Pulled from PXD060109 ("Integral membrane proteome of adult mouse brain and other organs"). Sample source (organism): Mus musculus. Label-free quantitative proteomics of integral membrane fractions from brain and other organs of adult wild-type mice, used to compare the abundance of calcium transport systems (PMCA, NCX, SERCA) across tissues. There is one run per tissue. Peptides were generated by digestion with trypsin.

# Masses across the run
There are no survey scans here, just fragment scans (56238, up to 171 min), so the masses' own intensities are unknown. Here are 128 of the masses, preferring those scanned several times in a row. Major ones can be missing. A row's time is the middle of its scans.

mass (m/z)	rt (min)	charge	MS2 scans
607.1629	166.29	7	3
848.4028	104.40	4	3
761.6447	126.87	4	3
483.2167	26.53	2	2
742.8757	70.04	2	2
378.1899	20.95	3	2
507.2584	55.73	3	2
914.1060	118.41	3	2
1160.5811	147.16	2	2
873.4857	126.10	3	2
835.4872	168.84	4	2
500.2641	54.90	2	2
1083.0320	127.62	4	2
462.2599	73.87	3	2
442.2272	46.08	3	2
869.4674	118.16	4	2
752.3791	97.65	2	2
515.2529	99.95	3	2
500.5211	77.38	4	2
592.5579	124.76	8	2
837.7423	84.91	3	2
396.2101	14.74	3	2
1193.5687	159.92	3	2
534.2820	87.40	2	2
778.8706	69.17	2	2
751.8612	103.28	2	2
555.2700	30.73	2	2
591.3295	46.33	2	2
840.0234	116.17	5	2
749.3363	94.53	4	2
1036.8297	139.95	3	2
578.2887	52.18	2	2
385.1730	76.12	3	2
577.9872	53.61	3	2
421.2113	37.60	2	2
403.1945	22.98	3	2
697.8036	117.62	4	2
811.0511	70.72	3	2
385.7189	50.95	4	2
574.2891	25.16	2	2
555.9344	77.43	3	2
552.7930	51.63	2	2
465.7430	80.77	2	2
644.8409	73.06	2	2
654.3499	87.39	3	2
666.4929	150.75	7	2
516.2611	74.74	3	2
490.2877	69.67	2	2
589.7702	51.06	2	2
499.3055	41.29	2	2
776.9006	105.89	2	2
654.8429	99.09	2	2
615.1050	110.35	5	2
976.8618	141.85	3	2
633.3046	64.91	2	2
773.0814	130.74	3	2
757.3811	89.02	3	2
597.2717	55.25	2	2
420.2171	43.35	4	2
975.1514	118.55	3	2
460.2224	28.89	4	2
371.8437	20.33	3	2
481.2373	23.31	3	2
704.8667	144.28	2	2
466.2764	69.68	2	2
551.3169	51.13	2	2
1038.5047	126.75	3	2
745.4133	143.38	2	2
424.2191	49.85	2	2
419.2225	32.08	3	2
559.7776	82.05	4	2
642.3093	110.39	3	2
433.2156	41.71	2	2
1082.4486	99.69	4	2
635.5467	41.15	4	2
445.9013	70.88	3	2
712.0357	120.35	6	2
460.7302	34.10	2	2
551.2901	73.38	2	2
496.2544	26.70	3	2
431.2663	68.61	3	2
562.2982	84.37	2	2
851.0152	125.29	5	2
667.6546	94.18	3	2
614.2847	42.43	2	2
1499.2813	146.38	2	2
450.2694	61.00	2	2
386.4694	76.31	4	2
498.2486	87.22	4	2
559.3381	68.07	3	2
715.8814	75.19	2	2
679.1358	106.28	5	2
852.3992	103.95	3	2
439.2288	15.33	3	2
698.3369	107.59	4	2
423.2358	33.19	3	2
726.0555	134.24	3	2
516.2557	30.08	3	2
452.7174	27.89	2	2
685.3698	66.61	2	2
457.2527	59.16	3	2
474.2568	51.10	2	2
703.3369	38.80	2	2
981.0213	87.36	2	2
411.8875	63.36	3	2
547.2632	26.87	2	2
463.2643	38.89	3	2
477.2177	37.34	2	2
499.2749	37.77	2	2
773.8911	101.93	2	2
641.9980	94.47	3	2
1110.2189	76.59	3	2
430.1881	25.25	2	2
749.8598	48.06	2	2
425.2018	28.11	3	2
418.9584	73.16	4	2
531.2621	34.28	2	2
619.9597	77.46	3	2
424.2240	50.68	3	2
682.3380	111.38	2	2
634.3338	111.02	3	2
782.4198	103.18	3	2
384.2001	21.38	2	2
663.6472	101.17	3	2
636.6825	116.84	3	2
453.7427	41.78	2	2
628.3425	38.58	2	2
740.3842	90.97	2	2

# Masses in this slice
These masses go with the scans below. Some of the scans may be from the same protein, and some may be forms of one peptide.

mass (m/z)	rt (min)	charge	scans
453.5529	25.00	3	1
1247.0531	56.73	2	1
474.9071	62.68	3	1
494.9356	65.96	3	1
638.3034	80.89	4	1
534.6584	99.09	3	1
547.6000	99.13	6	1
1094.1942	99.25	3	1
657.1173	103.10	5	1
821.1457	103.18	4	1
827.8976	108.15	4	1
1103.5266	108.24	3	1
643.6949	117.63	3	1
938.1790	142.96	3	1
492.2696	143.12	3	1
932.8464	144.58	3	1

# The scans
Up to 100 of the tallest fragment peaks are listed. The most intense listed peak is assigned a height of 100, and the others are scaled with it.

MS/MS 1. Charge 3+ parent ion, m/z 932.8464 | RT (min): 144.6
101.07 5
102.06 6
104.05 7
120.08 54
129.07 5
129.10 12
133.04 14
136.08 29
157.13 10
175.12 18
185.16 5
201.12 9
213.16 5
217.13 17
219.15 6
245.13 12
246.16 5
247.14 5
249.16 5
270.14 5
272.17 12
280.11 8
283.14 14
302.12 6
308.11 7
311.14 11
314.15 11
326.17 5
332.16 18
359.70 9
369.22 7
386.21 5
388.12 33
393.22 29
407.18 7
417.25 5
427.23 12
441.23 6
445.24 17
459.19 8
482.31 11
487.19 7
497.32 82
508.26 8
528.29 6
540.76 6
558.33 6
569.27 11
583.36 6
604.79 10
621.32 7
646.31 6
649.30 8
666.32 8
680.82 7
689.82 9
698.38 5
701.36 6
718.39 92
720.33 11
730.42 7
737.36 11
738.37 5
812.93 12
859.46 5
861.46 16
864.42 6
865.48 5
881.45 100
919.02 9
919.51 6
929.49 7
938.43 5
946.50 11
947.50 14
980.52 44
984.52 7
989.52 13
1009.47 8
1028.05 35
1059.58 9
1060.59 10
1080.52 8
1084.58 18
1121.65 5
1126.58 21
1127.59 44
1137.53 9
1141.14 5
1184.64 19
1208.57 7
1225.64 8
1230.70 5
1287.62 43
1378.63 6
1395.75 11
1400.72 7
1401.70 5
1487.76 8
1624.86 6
Top hit: ALPFSLISMLVTQGLVHQGYLAANPR - 99%
Annotated peaks: immonium Q at 101.07, immonium M at 104.05, immonium F at 120.08, immonium Y at 136.08, a(2) at 157.13, y(1) at 175.12, y(2) at 272.17, PFS-H2O internal at 314.15, PFS internal at 332.16, y(3) at 386.21, LPFS internal at 445.24, y(5) at 528.29, PFSLI internal at 558.33, y(13)^2 at 698.38, y(15)^2 at 812.93, y(8) at 861.46, y(17)^2 at 919.02, y(18)^2 at 984.52, y(9) at 989.52, y(19)^2 at 1028.05, y(20)^2 at 1084.58, y(10) at 1126.58, y(21)^2 at 1141.14, y(22)^2 at 1184.64, y(11) at 1225.64, y(13) at 1395.75, y(15) at 1624.86
Probably mixed in: YFAGNLASGGAAGATSLC(+57.02)FVYPLDFAR (3+), giving y(2) at 246.16, b(2) at 311.14, y(3) at 393.22, y(6) at 718.39, b(7) at 737.36, y(7) at 881.45, b(10) at 938.43, y(8) at 980.52, b(11) at 1009.47, b(12) at 1080.52, y(9) at 1127.59, b(13) at 1137.53, b(14) at 1208.57, y(10) at 1287.62

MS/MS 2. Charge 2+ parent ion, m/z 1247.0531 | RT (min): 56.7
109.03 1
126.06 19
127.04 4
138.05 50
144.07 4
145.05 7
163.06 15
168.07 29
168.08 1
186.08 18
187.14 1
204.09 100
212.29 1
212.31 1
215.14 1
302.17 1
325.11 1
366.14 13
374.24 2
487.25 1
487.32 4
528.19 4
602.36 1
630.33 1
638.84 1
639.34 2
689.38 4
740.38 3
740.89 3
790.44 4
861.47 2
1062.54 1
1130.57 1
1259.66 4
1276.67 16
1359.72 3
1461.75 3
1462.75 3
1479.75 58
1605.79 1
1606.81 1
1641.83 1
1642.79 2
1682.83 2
Top hit: ITSN(+1216.42)ATSDLNIK - 90%
Annotated peaks: HexNAc fragment oxonium at 138.05, HexNAc fragment oxonium at 144.07, HexNAc-2H2O oxonium at 168.07, HexNAc-H2O oxonium at 186.08, a(2) at 187.14, HexNAc oxonium at 204.09, b(2) at 215.14, b(3) at 302.17, HexHexNAc oxonium at 366.14, y(3) at 374.24, b(5) at 487.25, y(4) at 487.32, Hex2HexNAc oxonium at 528.19, y(5) at 602.36, Y0^2 at 638.84, Y0^2 isotope at 639.34, y(6) at 689.38, Y1^2 at 740.38, Y1^2 isotope at 740.89, y(7) at 790.44, y(8) at 861.47, y(10) at 1062.54, b(11) at 1130.57, Y0 at 1276.67, Y1 at 1479.75, Y2 at 1682.83

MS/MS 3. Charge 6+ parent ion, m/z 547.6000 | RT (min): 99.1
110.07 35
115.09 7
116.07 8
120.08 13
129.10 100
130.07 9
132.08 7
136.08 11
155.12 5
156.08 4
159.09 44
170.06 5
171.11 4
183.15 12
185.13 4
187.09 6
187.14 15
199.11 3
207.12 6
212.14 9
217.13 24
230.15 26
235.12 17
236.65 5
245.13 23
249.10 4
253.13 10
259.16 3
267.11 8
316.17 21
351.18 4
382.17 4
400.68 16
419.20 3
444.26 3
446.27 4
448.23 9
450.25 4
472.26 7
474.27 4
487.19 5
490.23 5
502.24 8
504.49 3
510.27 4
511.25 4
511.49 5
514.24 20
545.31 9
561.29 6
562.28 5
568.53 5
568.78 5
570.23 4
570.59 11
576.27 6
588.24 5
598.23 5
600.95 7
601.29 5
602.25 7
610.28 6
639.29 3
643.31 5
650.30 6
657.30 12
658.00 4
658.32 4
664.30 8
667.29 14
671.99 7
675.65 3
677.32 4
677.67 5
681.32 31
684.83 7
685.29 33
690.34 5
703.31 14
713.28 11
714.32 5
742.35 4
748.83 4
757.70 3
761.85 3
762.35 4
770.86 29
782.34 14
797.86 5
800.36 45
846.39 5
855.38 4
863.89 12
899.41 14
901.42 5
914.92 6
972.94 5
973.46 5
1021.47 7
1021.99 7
Top hit: TKPFAWGDGNHTLFHNPHVNPLPTGYEHP - 90%
Annotated peaks: immonium H at 110.07, y(1) at 116.07, immonium F at 120.08, immonium Y at 136.08, immonium W at 159.09, b(2)-H2O at 212.14, b(2) at 230.15, y(2)-H2O at 235.12, y(2) at 253.13, PFA internal at 316.17, HVN internal at 351.18, y(3) at 382.17, y(7)^2 at 400.68, KPFA internal at 444.26, NPHV internal at 448.23, b(4) at 474.27, GYEH internal at 487.19, PFAW internal at 502.24, b(5) at 545.31, y(5) at 602.25, y(6)-H2O at 685.29, y(6) at 703.31, b(20)^3 at 757.70, y(7)-H2O at 782.34, y(7) at 800.36

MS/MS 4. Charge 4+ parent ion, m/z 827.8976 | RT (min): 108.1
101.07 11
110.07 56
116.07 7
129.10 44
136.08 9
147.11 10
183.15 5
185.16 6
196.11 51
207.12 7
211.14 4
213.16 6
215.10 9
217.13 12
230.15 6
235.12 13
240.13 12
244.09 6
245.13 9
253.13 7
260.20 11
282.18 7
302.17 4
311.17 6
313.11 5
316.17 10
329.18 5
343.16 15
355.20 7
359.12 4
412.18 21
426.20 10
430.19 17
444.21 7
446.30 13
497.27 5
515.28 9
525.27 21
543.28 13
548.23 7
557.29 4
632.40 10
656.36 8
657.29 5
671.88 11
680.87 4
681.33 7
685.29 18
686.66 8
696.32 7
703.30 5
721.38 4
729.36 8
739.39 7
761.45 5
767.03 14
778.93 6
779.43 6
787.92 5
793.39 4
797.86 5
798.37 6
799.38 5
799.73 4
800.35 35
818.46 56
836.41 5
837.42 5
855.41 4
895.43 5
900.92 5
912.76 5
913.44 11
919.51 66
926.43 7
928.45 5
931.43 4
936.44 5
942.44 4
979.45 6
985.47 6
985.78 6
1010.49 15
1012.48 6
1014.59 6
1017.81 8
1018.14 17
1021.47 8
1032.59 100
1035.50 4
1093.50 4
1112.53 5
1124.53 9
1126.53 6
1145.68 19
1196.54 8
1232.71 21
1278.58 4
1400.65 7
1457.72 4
Top hit: TK(+27.99)PFAWGDGNHTLFHNPHVNPLPTGYEHP - 40% or (+27.99)-TKPFAWGDGNHTLFHNPHVNPLPTGYEHP - 25% or T(+27.99)KPFAWGDGNHTLFHNPHVNPLPTGYEHP - 20%
Same sequence; the site is what is uncertain.
Annotated peaks (first sequence): immonium H at 110.07, y(1) at 116.07, immonium Y at 136.08, a(2) at 230.15, y(2)-H2O at 235.12, b(2)-H2O at 240.13, y(2) at 253.13, VNP internal at 311.17, PFA internal at 316.17, b(3) at 355.20, PTGYE internal at 548.23, y(6)-H2O at 685.29, y(6) at 703.30, y(13)^2 at 729.36, b(20)^3 at 767.03, y(21)^3 at 793.39, b(21)^3 at 799.38, y(7) at 800.35, y(8)-H2O at 895.43, y(24)^3 at 912.76, y(8) at 913.44, b(16)^2 at 926.43, y(16)^2 at 928.45, b(8) at 931.43, y(25)^3 at 936.44, y(26)^3 at 985.47, y(9) at 1010.49, y(27)^3 at 1017.81, y(27)^3 isotope at 1018.14, y(18)^2 at 1035.50, y(10) at 1124.53, y(13) at 1457.72

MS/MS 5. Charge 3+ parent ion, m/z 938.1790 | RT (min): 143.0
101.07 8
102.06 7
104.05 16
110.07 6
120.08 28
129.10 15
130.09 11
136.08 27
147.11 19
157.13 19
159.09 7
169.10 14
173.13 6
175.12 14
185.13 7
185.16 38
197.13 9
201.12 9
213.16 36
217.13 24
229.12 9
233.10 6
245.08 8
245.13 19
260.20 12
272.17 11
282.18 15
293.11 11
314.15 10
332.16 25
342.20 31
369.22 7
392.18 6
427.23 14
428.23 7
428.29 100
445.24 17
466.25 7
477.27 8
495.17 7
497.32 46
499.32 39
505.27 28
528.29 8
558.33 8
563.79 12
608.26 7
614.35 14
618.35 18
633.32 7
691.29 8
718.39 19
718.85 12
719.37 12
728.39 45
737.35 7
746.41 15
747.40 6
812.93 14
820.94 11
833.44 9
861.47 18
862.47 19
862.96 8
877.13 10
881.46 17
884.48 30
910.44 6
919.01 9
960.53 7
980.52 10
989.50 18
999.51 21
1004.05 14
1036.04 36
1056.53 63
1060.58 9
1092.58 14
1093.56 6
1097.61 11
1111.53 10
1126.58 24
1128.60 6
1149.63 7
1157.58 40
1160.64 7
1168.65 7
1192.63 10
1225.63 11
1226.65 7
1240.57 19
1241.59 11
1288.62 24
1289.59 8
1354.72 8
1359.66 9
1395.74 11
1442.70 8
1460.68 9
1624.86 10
Relative to scan 1, the neutral mass is about 16.00 Da heavier. Shared peaks include scan 1's y(8), y(9), y(10), y(11), y(13), y(15), y(15)^2 and y(17)^2. Shifted by that mass, divided by the ion's charge: that scan's y(19)^2 to 1036.04, y(20)^2 to 1092.58, y(22)^2 to 1192.63.
Top hit: ALPFSLISM(+15.99)LVTQGLVHQGYLAANPR - 99%
Annotated peaks: immonium Q at 101.07, immonium M at 104.05, immonium H at 110.07, immonium F at 120.08, immonium Y at 136.08, a(2) at 157.13, y(1) at 175.12, b(2) at 185.13, y(2) at 272.17, b(3) at 282.18, PFS-H2O internal at 314.15, PFS internal at 332.16, LPFS internal at 445.24, y(5) at 528.29, PFSLI internal at 558.33, y(10)^2 at 563.79, y(15)^2 at 812.93, y(8) at 861.47, y(16)^2 at 862.47, y(17)^2 at 919.01, y(9) at 989.50, y(19)-CH4SO^2 at 1004.05, y(19)^2 at 1036.04, y(20)-CH4SO^2 at 1060.58, y(20)^2 at 1092.58, y(10) at 1126.58, y(22)-CH4SO^2 at 1160.64, y(22)^2 at 1192.63, y(11) at 1225.63, y(13) at 1395.74, y(15) at 1624.86
Probably mixed in: IVEYLQSYDEITAMTGDGVNDAPALK (3+), giving y(1) at 147.11, b(2) at 213.16, y(2) at 260.20, b(3) at 342.20, y(4) at 428.29, y(5) at 499.32, b(4) at 505.27, y(6) at 614.35, b(5) at 618.35, y(7) at 728.39, b(6) at 746.41, b(7) at 833.44, y(9) at 884.48, y(10) at 999.51, y(11) at 1056.53, b(9) at 1111.53, y(12) at 1157.58, b(10) at 1240.57, y(13) at 1288.62, y(14) at 1359.66

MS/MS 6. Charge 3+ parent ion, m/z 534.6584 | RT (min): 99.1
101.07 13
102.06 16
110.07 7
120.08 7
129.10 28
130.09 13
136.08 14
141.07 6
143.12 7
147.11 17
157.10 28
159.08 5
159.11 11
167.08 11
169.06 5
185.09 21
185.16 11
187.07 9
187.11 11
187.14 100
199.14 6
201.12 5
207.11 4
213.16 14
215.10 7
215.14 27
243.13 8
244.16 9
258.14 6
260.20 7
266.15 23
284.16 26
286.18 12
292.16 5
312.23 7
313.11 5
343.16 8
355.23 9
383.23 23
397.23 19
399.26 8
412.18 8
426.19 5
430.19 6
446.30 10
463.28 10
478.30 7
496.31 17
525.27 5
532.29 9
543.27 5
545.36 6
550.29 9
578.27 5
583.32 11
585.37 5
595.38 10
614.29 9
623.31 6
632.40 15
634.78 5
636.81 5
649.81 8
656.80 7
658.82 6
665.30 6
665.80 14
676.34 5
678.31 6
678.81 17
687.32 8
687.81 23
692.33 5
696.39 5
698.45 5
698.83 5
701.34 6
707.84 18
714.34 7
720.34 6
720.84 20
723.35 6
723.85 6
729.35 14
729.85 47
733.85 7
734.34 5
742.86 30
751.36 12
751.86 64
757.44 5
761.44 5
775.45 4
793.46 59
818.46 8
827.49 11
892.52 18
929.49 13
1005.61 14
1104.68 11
Top hit: TLPSVVLVPLHTTPK - 99%
Annotated peaks: immonium H at 110.07, y(1)-H2O at 129.10, y(1)-NH3 at 130.09, y(1) at 147.11, a(2) at 187.14, b(2) at 215.14, y(2) at 244.16, PSV-H2O internal at 266.15, PSV internal at 284.16, SVV internal at 286.18, y(5)^2 at 292.16, VVL internal at 312.23, PSVV internal at 383.23, y(7)^2 at 397.23, SVVL internal at 399.26, y(13)^3 at 463.28, PSVVL internal at 496.31, y(5) at 583.32, PSVVLV internal at 595.38, y(7)-H2O at 775.45, y(7) at 793.46, y(8) at 892.52, y(9) at 1005.61, y(10) at 1104.68

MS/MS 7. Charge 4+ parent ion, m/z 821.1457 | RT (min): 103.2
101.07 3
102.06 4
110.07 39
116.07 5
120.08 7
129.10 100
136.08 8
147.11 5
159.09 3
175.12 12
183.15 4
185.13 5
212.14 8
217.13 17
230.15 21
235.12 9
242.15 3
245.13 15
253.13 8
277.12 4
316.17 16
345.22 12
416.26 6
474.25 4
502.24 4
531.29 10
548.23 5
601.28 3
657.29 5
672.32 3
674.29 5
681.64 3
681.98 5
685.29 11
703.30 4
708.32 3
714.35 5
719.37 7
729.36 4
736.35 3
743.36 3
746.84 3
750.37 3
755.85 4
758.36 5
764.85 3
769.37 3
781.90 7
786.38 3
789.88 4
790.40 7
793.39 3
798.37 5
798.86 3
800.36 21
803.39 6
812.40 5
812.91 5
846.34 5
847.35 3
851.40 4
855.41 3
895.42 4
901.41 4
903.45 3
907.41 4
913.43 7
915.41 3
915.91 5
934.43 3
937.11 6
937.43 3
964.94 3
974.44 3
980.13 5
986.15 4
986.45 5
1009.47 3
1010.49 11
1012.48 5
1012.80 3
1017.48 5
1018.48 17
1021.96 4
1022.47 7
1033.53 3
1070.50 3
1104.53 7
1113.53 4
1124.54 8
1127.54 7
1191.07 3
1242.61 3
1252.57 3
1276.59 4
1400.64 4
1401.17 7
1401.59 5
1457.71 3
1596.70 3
Top hit: TKPFAWGDGN(+0.98)HTLFHNPHVNPLPTGYEHP - 45% or TKPFAWGDGNHTLFHN(+0.98)PHVNPLPTGYEHP - 25% or TKPFAWGDGNHTLFHNPHVNPLPTGYEHP selected as M+1 - 5%
Annotated peaks (first sequence): immonium E at 102.06, immonium H at 110.07, y(1) at 116.07, immonium F at 120.08, immonium Y at 136.08, immonium W at 159.09, b(2)-H2O at 212.14, b(2) at 230.15, y(2)-H2O at 235.12, y(2) at 253.13, PFA internal at 316.17, PFAW internal at 502.24, PTGYE internal at 548.23, b(12)^2 at 657.29, y(12)-NH3^2 at 672.32, PFAWGD internal at 674.29, y(6)-H2O at 685.29, y(6) at 703.30, y(13)^2 at 729.36, y(19)^3 at 736.35, y(14)^2 at 786.38, y(7) at 800.36, y(8)-H2O at 895.42, b(8) at 903.45, y(8) at 913.43, y(9) at 1010.49, b(19)-H2O^2 at 1070.50, y(10) at 1124.54, b(20)-H2O^2 at 1127.54, y(13) at 1457.71

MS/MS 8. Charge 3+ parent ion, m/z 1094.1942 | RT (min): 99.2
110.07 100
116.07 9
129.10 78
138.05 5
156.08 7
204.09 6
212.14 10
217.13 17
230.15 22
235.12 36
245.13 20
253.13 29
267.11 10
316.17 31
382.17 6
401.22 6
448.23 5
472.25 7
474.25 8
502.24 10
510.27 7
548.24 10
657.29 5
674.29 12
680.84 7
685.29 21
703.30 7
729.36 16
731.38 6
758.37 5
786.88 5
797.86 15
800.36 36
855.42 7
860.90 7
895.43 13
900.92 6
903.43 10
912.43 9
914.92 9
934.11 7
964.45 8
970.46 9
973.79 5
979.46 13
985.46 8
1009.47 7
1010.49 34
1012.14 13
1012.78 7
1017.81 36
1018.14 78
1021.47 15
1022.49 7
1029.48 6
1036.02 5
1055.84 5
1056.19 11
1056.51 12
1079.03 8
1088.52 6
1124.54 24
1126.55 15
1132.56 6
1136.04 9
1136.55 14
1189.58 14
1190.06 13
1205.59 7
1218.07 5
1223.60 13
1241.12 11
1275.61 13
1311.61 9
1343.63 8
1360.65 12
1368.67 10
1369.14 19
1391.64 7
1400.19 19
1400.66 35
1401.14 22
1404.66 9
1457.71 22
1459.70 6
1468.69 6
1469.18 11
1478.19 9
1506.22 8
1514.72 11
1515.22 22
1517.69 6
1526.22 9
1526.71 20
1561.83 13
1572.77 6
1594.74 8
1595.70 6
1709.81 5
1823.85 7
The same neutral mass as scan 3, in a different charge state and at about the same time. Shared peaks include that scan's b(2), y(1), y(2), y(3), y(6) and y(7).
Top hit: TKPFAWGDGNHTLFHNPHVNPLPTGYEHP - 98%
Annotated peaks: immonium H at 110.07, y(1) at 116.07, b(2)-H2O at 212.14, PF-CO internal at 217.13, b(2) at 230.15, y(2)-H2O at 235.12, PF internal at 245.13, y(2) at 253.13, EH internal at 267.11, PFA internal at 316.17, y(3) at 382.17, NPHV internal at 448.23, PFAW internal at 502.24, PTGYE internal at 548.24, PFAWGD internal at 674.29, y(12)^2 at 680.84, y(6)-H2O at 685.29, y(6) at 703.30, y(13)^2 at 729.36, b(6) at 731.38, b(14)^2 at 786.88, y(7) at 800.36, b(15)^2 at 855.42, y(8)-H2O at 895.43, b(8) at 903.43, b(16)^2 at 912.43, y(26)^3 at 985.46, y(9) at 1010.49, y(27)^3 at 1017.81, y(27)^3 isotope at 1018.14, b(18)^2 at 1029.48, b(19)^2 at 1079.03, prec-NH3^3 at 1088.52, y(10) at 1124.54, b(20)^2 at 1136.04, b(20)^2 isotope at 1136.55, y(21)^2 at 1189.58, y(11)-H2O at 1205.59, y(11) at 1223.60, b(22)^2 at 1241.12, y(23)^2 at 1275.61, y(12)-NH3 at 1343.63, y(12) at 1360.65, b(25)^2 at 1368.67, y(13) at 1457.71, y(26)-H2O^2 at 1468.69, y(26)-NH3^2 at 1469.18, b(27)-NH3^2 at 1506.22, b(27)^2 at 1514.72, b(27)^2 isotope at 1515.22, y(27)-NH3^2 at 1517.69, y(27)^2 at 1526.22, y(27)^2 isotope at 1526.71, b(14) at 1572.77, b(15) at 1709.81, b(16) at 1823.85

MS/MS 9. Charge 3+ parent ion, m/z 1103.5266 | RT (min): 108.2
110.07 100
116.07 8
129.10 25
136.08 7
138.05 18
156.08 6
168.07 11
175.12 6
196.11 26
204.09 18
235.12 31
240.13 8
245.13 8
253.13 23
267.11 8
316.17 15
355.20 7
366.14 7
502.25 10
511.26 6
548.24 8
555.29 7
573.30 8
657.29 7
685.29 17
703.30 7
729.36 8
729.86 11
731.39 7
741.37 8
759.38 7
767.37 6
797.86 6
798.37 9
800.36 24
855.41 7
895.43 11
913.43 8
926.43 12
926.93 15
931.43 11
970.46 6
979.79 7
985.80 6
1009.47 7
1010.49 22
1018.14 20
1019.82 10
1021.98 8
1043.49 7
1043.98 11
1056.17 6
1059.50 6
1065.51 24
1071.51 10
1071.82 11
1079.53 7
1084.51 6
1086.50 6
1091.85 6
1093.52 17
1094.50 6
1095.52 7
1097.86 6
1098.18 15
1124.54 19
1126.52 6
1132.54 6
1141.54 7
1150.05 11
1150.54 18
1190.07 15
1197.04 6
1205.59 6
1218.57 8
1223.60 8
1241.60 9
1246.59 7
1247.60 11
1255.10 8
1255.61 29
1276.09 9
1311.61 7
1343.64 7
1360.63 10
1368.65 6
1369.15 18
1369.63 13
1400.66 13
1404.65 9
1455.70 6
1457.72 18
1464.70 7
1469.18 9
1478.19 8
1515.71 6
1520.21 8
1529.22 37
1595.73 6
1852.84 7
Top hit: (+27.99)-TKPFAWGDGNHTLFHNPHVNPLPTGYEHP - 15% or TK(+27.99)PFAWGDGNHTLFHNPHVNPLPTGYEHP - 15% or T(+27.99)KPFAWGDGNHTLFHNPHVNPLPTGYEHP - 10%
Same sequence; the site is what is uncertain.
Annotated peaks (first sequence): immonium H at 110.07, y(1) at 116.07, immonium Y at 136.08, y(2)-H2O at 235.12, b(2)-H2O at 240.13, PF internal at 245.13, y(2) at 253.13, EH internal at 267.11, PFA internal at 316.17, b(3) at 355.20, PTGYE internal at 548.24, b(5)-H2O at 555.29, b(5) at 573.30, y(6)-H2O at 685.29, y(6) at 703.30, y(13)^2 at 729.36, y(13)^2 isotope at 729.86, a(6) at 731.39, b(6)-H2O at 741.37, b(6) at 759.38, y(7) at 800.36, y(8)-H2O at 895.43, y(8) at 913.43, b(16)^2 at 926.43, b(16)^2 isotope at 926.93, b(8) at 931.43, y(9) at 1010.49, b(18)^2 at 1043.49, b(19)-NH3^2 at 1084.51, y(19)-NH3^2 at 1095.52, prec-NH3^3 at 1097.86, prec-NH3^3 isotope at 1098.18, y(10) at 1124.54, b(20)^2 at 1150.05, y(11)-H2O at 1205.59, y(11) at 1223.60, b(22)-NH3^2 at 1246.59, b(22)^2 at 1255.10, y(12)-NH3 at 1343.64, b(26)-NH3^2 at 1455.70, y(13) at 1457.72, y(26)-NH3^2 at 1469.18, b(27)-NH3^2 at 1520.21

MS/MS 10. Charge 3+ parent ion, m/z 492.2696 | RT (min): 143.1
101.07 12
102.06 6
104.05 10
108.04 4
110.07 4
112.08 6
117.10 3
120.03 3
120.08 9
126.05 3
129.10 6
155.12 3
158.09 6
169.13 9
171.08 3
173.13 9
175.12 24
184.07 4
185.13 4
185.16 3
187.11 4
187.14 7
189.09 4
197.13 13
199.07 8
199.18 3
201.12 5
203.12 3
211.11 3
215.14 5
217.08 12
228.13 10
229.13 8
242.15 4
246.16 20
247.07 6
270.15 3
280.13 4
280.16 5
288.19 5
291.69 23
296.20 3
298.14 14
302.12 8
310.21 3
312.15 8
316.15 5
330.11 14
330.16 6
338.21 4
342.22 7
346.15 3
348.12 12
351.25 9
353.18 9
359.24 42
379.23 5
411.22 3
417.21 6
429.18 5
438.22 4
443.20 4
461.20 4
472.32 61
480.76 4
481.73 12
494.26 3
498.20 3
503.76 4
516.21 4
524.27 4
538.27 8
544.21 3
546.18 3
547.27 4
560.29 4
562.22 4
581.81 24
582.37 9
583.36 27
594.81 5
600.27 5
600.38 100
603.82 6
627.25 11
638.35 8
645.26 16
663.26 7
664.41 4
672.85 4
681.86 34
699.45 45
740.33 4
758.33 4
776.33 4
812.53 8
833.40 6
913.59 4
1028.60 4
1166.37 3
Top hit: ESVMDTLVQILAR - 99%
Annotated peaks: immonium Q at 101.07, a(1) at 102.06, immonium M at 104.05, y(1)-NH3 at 158.09, y(1) at 175.12, LA internal at 185.13, SV internal at 187.11, TL-CO internal at 187.14, a(2) at 189.09, TL-H2O internal at 197.13, b(2)-H2O at 199.07, TL internal at 215.14, b(2) at 217.08, VQ internal at 228.13, y(2)-NH3 at 229.13, QI internal at 242.15, y(2) at 246.16, MD internal at 247.07, b(3)-H2O at 298.14, DTL-H2O internal at 312.15, b(3) at 316.15, MDT-H2O internal at 330.11, DTL internal at 330.16, y(3)-NH3 at 342.22, MDT internal at 348.12, y(3) at 359.24, b(4)-H2O at 429.18, MDTL internal at 461.20, y(4) at 472.32, b(5)-H2O at 544.21, b(5) at 562.22, y(5)-NH3 at 583.36, y(5) at 600.38, b(6)-H2O at 645.26, b(6) at 663.26, y(6) at 699.45, b(7)-H2O at 758.33, b(7) at 776.33, y(7) at 812.53, y(8) at 913.59, y(9) at 1028.60

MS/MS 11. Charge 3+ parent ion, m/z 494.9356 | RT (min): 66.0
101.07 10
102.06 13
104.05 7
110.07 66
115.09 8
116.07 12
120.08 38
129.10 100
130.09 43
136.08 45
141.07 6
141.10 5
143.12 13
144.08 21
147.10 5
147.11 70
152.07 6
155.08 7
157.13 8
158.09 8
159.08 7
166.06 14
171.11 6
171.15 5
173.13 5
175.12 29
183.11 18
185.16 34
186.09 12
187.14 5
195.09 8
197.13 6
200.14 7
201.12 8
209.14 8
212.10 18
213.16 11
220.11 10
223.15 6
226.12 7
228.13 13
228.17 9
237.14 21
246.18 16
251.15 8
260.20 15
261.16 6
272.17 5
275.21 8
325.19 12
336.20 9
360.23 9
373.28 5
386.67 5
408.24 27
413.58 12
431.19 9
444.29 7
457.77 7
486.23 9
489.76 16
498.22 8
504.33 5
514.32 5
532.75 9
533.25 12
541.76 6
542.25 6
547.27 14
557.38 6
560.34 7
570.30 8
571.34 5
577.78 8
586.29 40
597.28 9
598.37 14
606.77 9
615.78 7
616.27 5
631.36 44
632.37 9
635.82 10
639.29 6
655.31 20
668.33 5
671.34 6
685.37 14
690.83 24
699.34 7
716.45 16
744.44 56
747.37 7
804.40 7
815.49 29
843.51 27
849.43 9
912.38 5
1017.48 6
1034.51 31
Top hit: IVVHGQGC(+57.02)QMLLK - 99%
Annotated peaks: immonium Q at 101.07, immonium M at 104.05, immonium H at 110.07, y(1)-H2O at 129.10, y(1)-NH3 at 130.09, y(1) at 147.11, a(2) at 185.16, y(3)^2 at 187.14, b(2) at 213.16, y(2) at 260.20, VVH internal at 336.20, y(3) at 373.28, y(4) at 504.33, y(10)-NH3^2 at 577.78, y(10)^2 at 586.29, y(5) at 632.37, y(11)^2 at 635.82, y(7) at 849.43, y(9)-NH3 at 1017.48, y(9) at 1034.51

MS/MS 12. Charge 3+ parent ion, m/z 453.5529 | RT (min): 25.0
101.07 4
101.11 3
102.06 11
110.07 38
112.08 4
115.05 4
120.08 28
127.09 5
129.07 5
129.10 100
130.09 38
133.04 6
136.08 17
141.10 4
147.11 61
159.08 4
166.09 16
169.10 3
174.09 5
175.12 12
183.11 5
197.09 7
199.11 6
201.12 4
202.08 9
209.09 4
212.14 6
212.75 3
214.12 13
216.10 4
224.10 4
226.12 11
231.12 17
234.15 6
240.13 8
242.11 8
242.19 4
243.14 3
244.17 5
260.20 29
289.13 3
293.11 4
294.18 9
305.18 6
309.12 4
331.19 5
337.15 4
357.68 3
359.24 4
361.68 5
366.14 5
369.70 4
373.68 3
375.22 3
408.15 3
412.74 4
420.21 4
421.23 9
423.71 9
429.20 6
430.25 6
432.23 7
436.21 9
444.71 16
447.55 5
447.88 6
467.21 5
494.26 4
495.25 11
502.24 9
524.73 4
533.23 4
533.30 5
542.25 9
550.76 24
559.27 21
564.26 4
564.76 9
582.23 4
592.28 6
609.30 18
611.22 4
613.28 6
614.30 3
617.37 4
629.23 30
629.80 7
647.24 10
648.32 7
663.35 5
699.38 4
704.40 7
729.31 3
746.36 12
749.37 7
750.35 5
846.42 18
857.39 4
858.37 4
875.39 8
Top hit: (+27.99)-NVNKEHNSNFK - 85%
Annotated peaks: immonium K at 101.11, immonium E at 102.06, immonium H at 110.07, a(1) at 115.05, immonium F at 120.08, y(1)-H2O at 129.10, y(1)-NH3 at 130.09, y(1) at 147.11, a(2) at 214.12, b(2)-H2O at 224.10, b(2) at 242.11, y(2) at 294.18, y(6)^2 at 373.68, y(7)-H2O^2 at 429.20, prec-H2O^3 at 447.55, prec-NH3^3 at 447.88, b(8)-H2O^2 at 467.21, y(4) at 495.25, y(8)^2 at 502.24, b(9)-NH3^2 at 524.73, b(9)^2 at 533.23, y(9)-NH3^2 at 550.76, y(9)^2 at 559.27, y(5)-NH3 at 592.28, y(5) at 609.30, b(5) at 613.28, y(6) at 746.36, b(6) at 750.35, y(7)-H2O at 857.39, y(7)-NH3 at 858.37, y(7) at 875.39

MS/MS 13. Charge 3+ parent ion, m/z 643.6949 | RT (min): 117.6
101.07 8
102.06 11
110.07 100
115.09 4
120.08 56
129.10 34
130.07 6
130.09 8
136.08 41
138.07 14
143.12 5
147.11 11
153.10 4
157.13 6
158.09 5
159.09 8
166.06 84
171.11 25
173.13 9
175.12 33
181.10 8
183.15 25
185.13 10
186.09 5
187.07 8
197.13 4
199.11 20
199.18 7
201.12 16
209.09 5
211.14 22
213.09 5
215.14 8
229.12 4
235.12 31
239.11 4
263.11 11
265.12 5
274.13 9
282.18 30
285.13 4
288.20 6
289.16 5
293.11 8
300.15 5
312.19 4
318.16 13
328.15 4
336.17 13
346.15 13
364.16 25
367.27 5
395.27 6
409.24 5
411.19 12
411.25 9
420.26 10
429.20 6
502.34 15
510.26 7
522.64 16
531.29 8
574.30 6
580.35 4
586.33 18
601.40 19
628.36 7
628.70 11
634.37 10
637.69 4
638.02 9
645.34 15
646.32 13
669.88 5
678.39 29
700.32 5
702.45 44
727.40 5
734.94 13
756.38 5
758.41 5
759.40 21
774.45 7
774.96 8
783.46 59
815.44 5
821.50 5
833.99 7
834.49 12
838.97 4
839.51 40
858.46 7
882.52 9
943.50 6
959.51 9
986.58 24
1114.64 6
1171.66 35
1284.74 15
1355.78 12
Top hit: (+27.99)-HPTPLALGQFHTVTLLR - 90%
Annotated peaks: immonium Q at 101.07, immonium H at 110.07, immonium F at 120.08, a(1) at 138.07, LG-CO internal at 143.12, LA-CO internal at 157.13, y(1)-NH3 at 158.09, b(1) at 166.06, LG internal at 171.11, TV-CO internal at 173.13, y(1) at 175.12, PT-H2O internal at 181.10, PL-CO internal at 183.15, LA internal at 185.13, GQ internal at 186.09, TL-H2O internal at 197.13, PT internal at 199.11, TV internal at 201.12, PL internal at 211.14, TL internal at 215.14, a(2) at 235.12, HT internal at 239.11, b(2) at 263.11, PLA internal at 282.18, FH internal at 285.13, y(2) at 288.20, TPL internal at 312.19, a(3) at 336.17, b(3)-H2O at 346.15, b(3) at 364.16, PLAL internal at 395.27, PTPL internal at 409.24, y(7)-H2O^2 at 411.25, y(7)^2 at 420.26, y(4) at 502.34, y(14)^3 at 522.64, b(5) at 574.30, PLALGQ internal at 580.35, y(10)^2 at 586.33, y(5) at 601.40, y(11)-NH3^2 at 634.37, prec-H2O^3 at 637.69, prec-NH3^3 at 638.02, b(6) at 645.34, y(12)-NH3^2 at 669.88, y(12)^2 at 678.39, y(6) at 702.45, y(13)^2 at 734.94, b(14)-NH3^2 at 756.38, b(7) at 758.41, y(14)-H2O^2 at 774.45, y(14)^2 at 783.46, b(8) at 815.44, y(7)-H2O at 821.50, y(15)^2 at 833.99, y(15)^2 isotope at 834.49, y(7) at 839.51, y(16)^2 at 882.52, b(9) at 943.50, y(8) at 986.58, y(9) at 1114.64, y(10) at 1171.66, y(11) at 1284.74, y(12) at 1355.78

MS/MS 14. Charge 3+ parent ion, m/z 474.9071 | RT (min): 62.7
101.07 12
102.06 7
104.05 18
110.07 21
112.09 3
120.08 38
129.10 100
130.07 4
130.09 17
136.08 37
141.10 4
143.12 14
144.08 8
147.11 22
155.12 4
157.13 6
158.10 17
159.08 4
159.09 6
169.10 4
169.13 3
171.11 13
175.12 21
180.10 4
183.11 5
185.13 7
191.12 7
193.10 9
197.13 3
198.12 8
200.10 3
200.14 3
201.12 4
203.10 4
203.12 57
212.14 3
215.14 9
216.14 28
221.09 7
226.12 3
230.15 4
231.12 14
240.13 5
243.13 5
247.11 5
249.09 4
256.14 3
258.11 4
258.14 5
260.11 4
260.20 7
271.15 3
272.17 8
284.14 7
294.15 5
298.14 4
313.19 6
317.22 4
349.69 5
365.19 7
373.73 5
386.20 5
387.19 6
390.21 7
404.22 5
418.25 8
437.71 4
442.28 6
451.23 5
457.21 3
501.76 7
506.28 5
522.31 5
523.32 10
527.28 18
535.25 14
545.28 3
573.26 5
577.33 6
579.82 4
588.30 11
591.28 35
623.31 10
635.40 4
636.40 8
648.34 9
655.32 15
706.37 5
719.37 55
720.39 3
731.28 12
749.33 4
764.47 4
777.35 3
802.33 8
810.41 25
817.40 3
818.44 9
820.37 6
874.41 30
Top hit: LGYSKPWPEAM(+15.99)K - 99%
Annotated peaks: immonium E at 102.06, immonium M at 104.05, y(1)-H2O at 129.10, y(1)-NH3 at 130.09, immonium Y at 136.08, a(2) at 143.12, y(1) at 147.11, immonium W at 159.09, b(2) at 171.11, y(2)-CH4SO at 230.15, y(2) at 294.15, PEA internal at 298.14, SKP internal at 313.19, y(3) at 365.19, y(7)^2 at 437.71, y(8)^2 at 501.76, y(5)-CH4SO at 527.28, y(9)^2 at 545.28, y(5)-H2O at 573.26, y(5) at 591.28, y(11)-CH4SO^2 at 623.31, y(11)^2 at 655.32, y(7)-CH4SO at 810.41, y(7) at 874.41

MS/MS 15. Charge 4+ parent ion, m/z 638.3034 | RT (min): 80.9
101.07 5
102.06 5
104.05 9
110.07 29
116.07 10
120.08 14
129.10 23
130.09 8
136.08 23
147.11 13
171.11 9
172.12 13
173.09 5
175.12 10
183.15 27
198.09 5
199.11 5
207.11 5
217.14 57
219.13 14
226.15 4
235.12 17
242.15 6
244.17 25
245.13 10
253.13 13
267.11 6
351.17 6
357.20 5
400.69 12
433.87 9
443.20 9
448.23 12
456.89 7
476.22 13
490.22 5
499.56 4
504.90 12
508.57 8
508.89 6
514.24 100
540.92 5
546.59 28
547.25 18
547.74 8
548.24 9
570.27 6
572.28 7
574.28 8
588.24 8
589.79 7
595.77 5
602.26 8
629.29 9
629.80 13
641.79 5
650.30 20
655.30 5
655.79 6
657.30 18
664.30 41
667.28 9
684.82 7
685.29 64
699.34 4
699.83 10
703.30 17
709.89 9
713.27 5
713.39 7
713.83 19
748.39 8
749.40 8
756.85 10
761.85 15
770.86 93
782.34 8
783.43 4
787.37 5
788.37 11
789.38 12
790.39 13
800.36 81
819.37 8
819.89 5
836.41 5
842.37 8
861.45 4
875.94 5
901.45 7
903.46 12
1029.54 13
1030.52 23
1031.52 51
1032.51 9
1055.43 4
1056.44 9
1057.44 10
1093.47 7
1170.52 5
Compared with scan 3, this peptide measures about 730.37 Da lighter. The peaks in common include scan 3's y(1), y(2), y(5), y(6), y(7) and y(7)^2. Shifted by that mass, divided by the ion's charge: scan 3's b(20)^3 to 514.24 (b(14)^3 here).
Top hit: GDGNHTLFHNPHVNPLPTGYEHP - 99%
Annotated peaks: immonium E at 102.06, immonium H at 110.07, y(1) at 116.07, immonium F at 120.08, immonium Y at 136.08, PT-CO internal at 171.11, PT internal at 199.11, y(2)-H2O at 235.12, y(2) at 253.13, EH internal at 267.11, y(7)^2 at 400.69, b(12)^3 at 443.20, NPHV internal at 448.23, b(13)^3 at 476.22, b(9)^2 at 490.22, b(14)^3 at 514.24, b(15)^3 at 546.59, b(10)^2 at 547.25, PTGYE internal at 548.24, y(15)^3 at 570.27, b(11)^2 at 595.77, y(5) at 602.26, b(12)-H2O^2 at 655.30, b(12)-NH3^2 at 655.79, b(12)^2 at 664.30, y(6)-H2O at 685.29, y(6) at 703.30, b(13)^2 at 713.83, b(14)-H2O^2 at 761.85, b(14)^2 at 770.86, y(7)-H2O at 782.34, y(7) at 800.36, b(15)^2 at 819.37, b(8) at 842.37, b(16)^2 at 875.94, b(10) at 1093.47

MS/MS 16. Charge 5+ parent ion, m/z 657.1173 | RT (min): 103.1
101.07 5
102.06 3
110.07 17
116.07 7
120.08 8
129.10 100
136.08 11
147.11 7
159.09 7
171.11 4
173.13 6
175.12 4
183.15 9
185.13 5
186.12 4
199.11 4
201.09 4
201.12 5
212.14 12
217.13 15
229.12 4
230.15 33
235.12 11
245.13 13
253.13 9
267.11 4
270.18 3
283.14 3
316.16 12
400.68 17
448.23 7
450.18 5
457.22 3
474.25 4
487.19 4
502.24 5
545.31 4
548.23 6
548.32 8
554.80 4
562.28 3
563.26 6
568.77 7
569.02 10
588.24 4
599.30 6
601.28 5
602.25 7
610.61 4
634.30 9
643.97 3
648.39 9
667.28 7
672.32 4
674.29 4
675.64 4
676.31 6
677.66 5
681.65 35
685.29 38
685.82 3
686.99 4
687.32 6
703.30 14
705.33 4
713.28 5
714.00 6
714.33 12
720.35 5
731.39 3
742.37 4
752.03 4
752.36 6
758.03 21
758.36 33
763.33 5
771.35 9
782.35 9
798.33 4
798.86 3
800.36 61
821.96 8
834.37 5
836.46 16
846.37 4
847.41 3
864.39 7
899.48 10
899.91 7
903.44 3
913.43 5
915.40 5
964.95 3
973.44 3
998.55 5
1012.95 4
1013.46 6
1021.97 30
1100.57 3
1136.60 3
Top hit: TKPFAWGDGN(+0.98)HTLFHNPHVNPLPTGYEHP - 30% or TKPFAWGDGNHTLFHN(+0.98)PHVNPLPTGYEHP - 30% or TKPFAWGDGNHTLFHNPHVN(+0.98)PLPTGYEHP - 20%
Same sequence; the site is what is uncertain.
Annotated peaks (first sequence): immonium E at 102.06, immonium H at 110.07, y(1) at 116.07, immonium F at 120.08, immonium Y at 136.08, immonium W at 159.09, b(2)-H2O at 212.14, b(2) at 230.15, y(2)-H2O at 235.12, y(2) at 253.13, PFA internal at 316.16, y(7)^2 at 400.68, NPHV internal at 448.23, y(8)^2 at 457.22, b(5) at 545.31, y(5) at 602.25, y(12)-NH3^2 at 672.32, y(6)-H2O at 685.29, b(18)^3 at 686.99, y(6) at 703.30, b(13)-NH3^2 at 705.33, y(13)-H2O^2 at 720.35, b(6) at 731.39, b(20)^3 at 758.03, b(20)^3 isotope at 758.36, y(7)-H2O at 782.35, y(7) at 800.36, b(8) at 903.44, y(8) at 913.43

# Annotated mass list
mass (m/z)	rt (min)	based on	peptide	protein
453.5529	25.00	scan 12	(+27.99)-NVNKEHNSNFK	Sgcb
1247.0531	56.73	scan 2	ITSN(+1216.42)ATSDLNIK	Sgcb
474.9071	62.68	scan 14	LGYSKPWPEAM(+15.99)K	Ace
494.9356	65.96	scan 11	IVVHGQGC(+57.02)QMLLK	Dnase1l1
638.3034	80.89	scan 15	GDGNHTLFHNPHVNPLPTGYEHP	Cox6a2
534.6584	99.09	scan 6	TLPSVVLVPLHTTPK	Dnase1l1
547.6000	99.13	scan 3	TKPFAWGDGNHTLFHNPHVNPLPTGYEHP	Cox6a2
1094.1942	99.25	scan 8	TKPFAWGDGNHTLFHNPHVNPLPTGYEHP	Cox6a2
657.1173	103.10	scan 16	TKPFAWGDGN(+0.98)HTLFHNPHVNPLPTGYEHP (only a guess)	Cox6a2, if the peptide is right
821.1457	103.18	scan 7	TKPFAWGDGN(+0.98)HTLFHNPHVNPLPTGYEHP (only a guess)	Cox6a2, if the peptide is right
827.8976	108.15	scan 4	TK(+27.99)PFAWGDGNHTLFHNPHVNPLPTGYEHP (only a guess)	Cox6a2, if the peptide is right
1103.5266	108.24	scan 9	(+27.99)-TKPFAWGDGNHTLFHNPHVNPLPTGYEHP (only a guess)	Cox6a2, if the peptide is right
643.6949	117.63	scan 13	(+27.99)-HPTPLALGQFHTVTLLR	Hspg2
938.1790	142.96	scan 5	ALPFSLISM(+15.99)LVTQGLVHQGYLAANPR	Ociad2
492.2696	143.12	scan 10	ESVMDTLVQILAR	Dnase1l1
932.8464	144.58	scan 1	ALPFSLISMLVTQGLVHQGYLAANPR	Ociad2

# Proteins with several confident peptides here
- Scans 2 and 12: 2 peptides of Beta-sarcoglycan (Sgcb, P82349). These scans cover residues 33-43 and 210-221 of its 320 residues.
- Scans 3, 8 and 15: 2 peptides of Cytochrome c oxidase subunit 6A2, mitochondrial (Cox6a2, P43023). These scans cover residues 69-97 of its 97 residues. Scans 4, 7, 9 and 16 may belong here too.
- Scans 6, 10 and 11: 3 peptides of Deoxyribonuclease-1-like 1 (Dnase1l1, Q9D7J6). These scans cover residues 56-68, 154-168 and 245-257 of its 314 residues.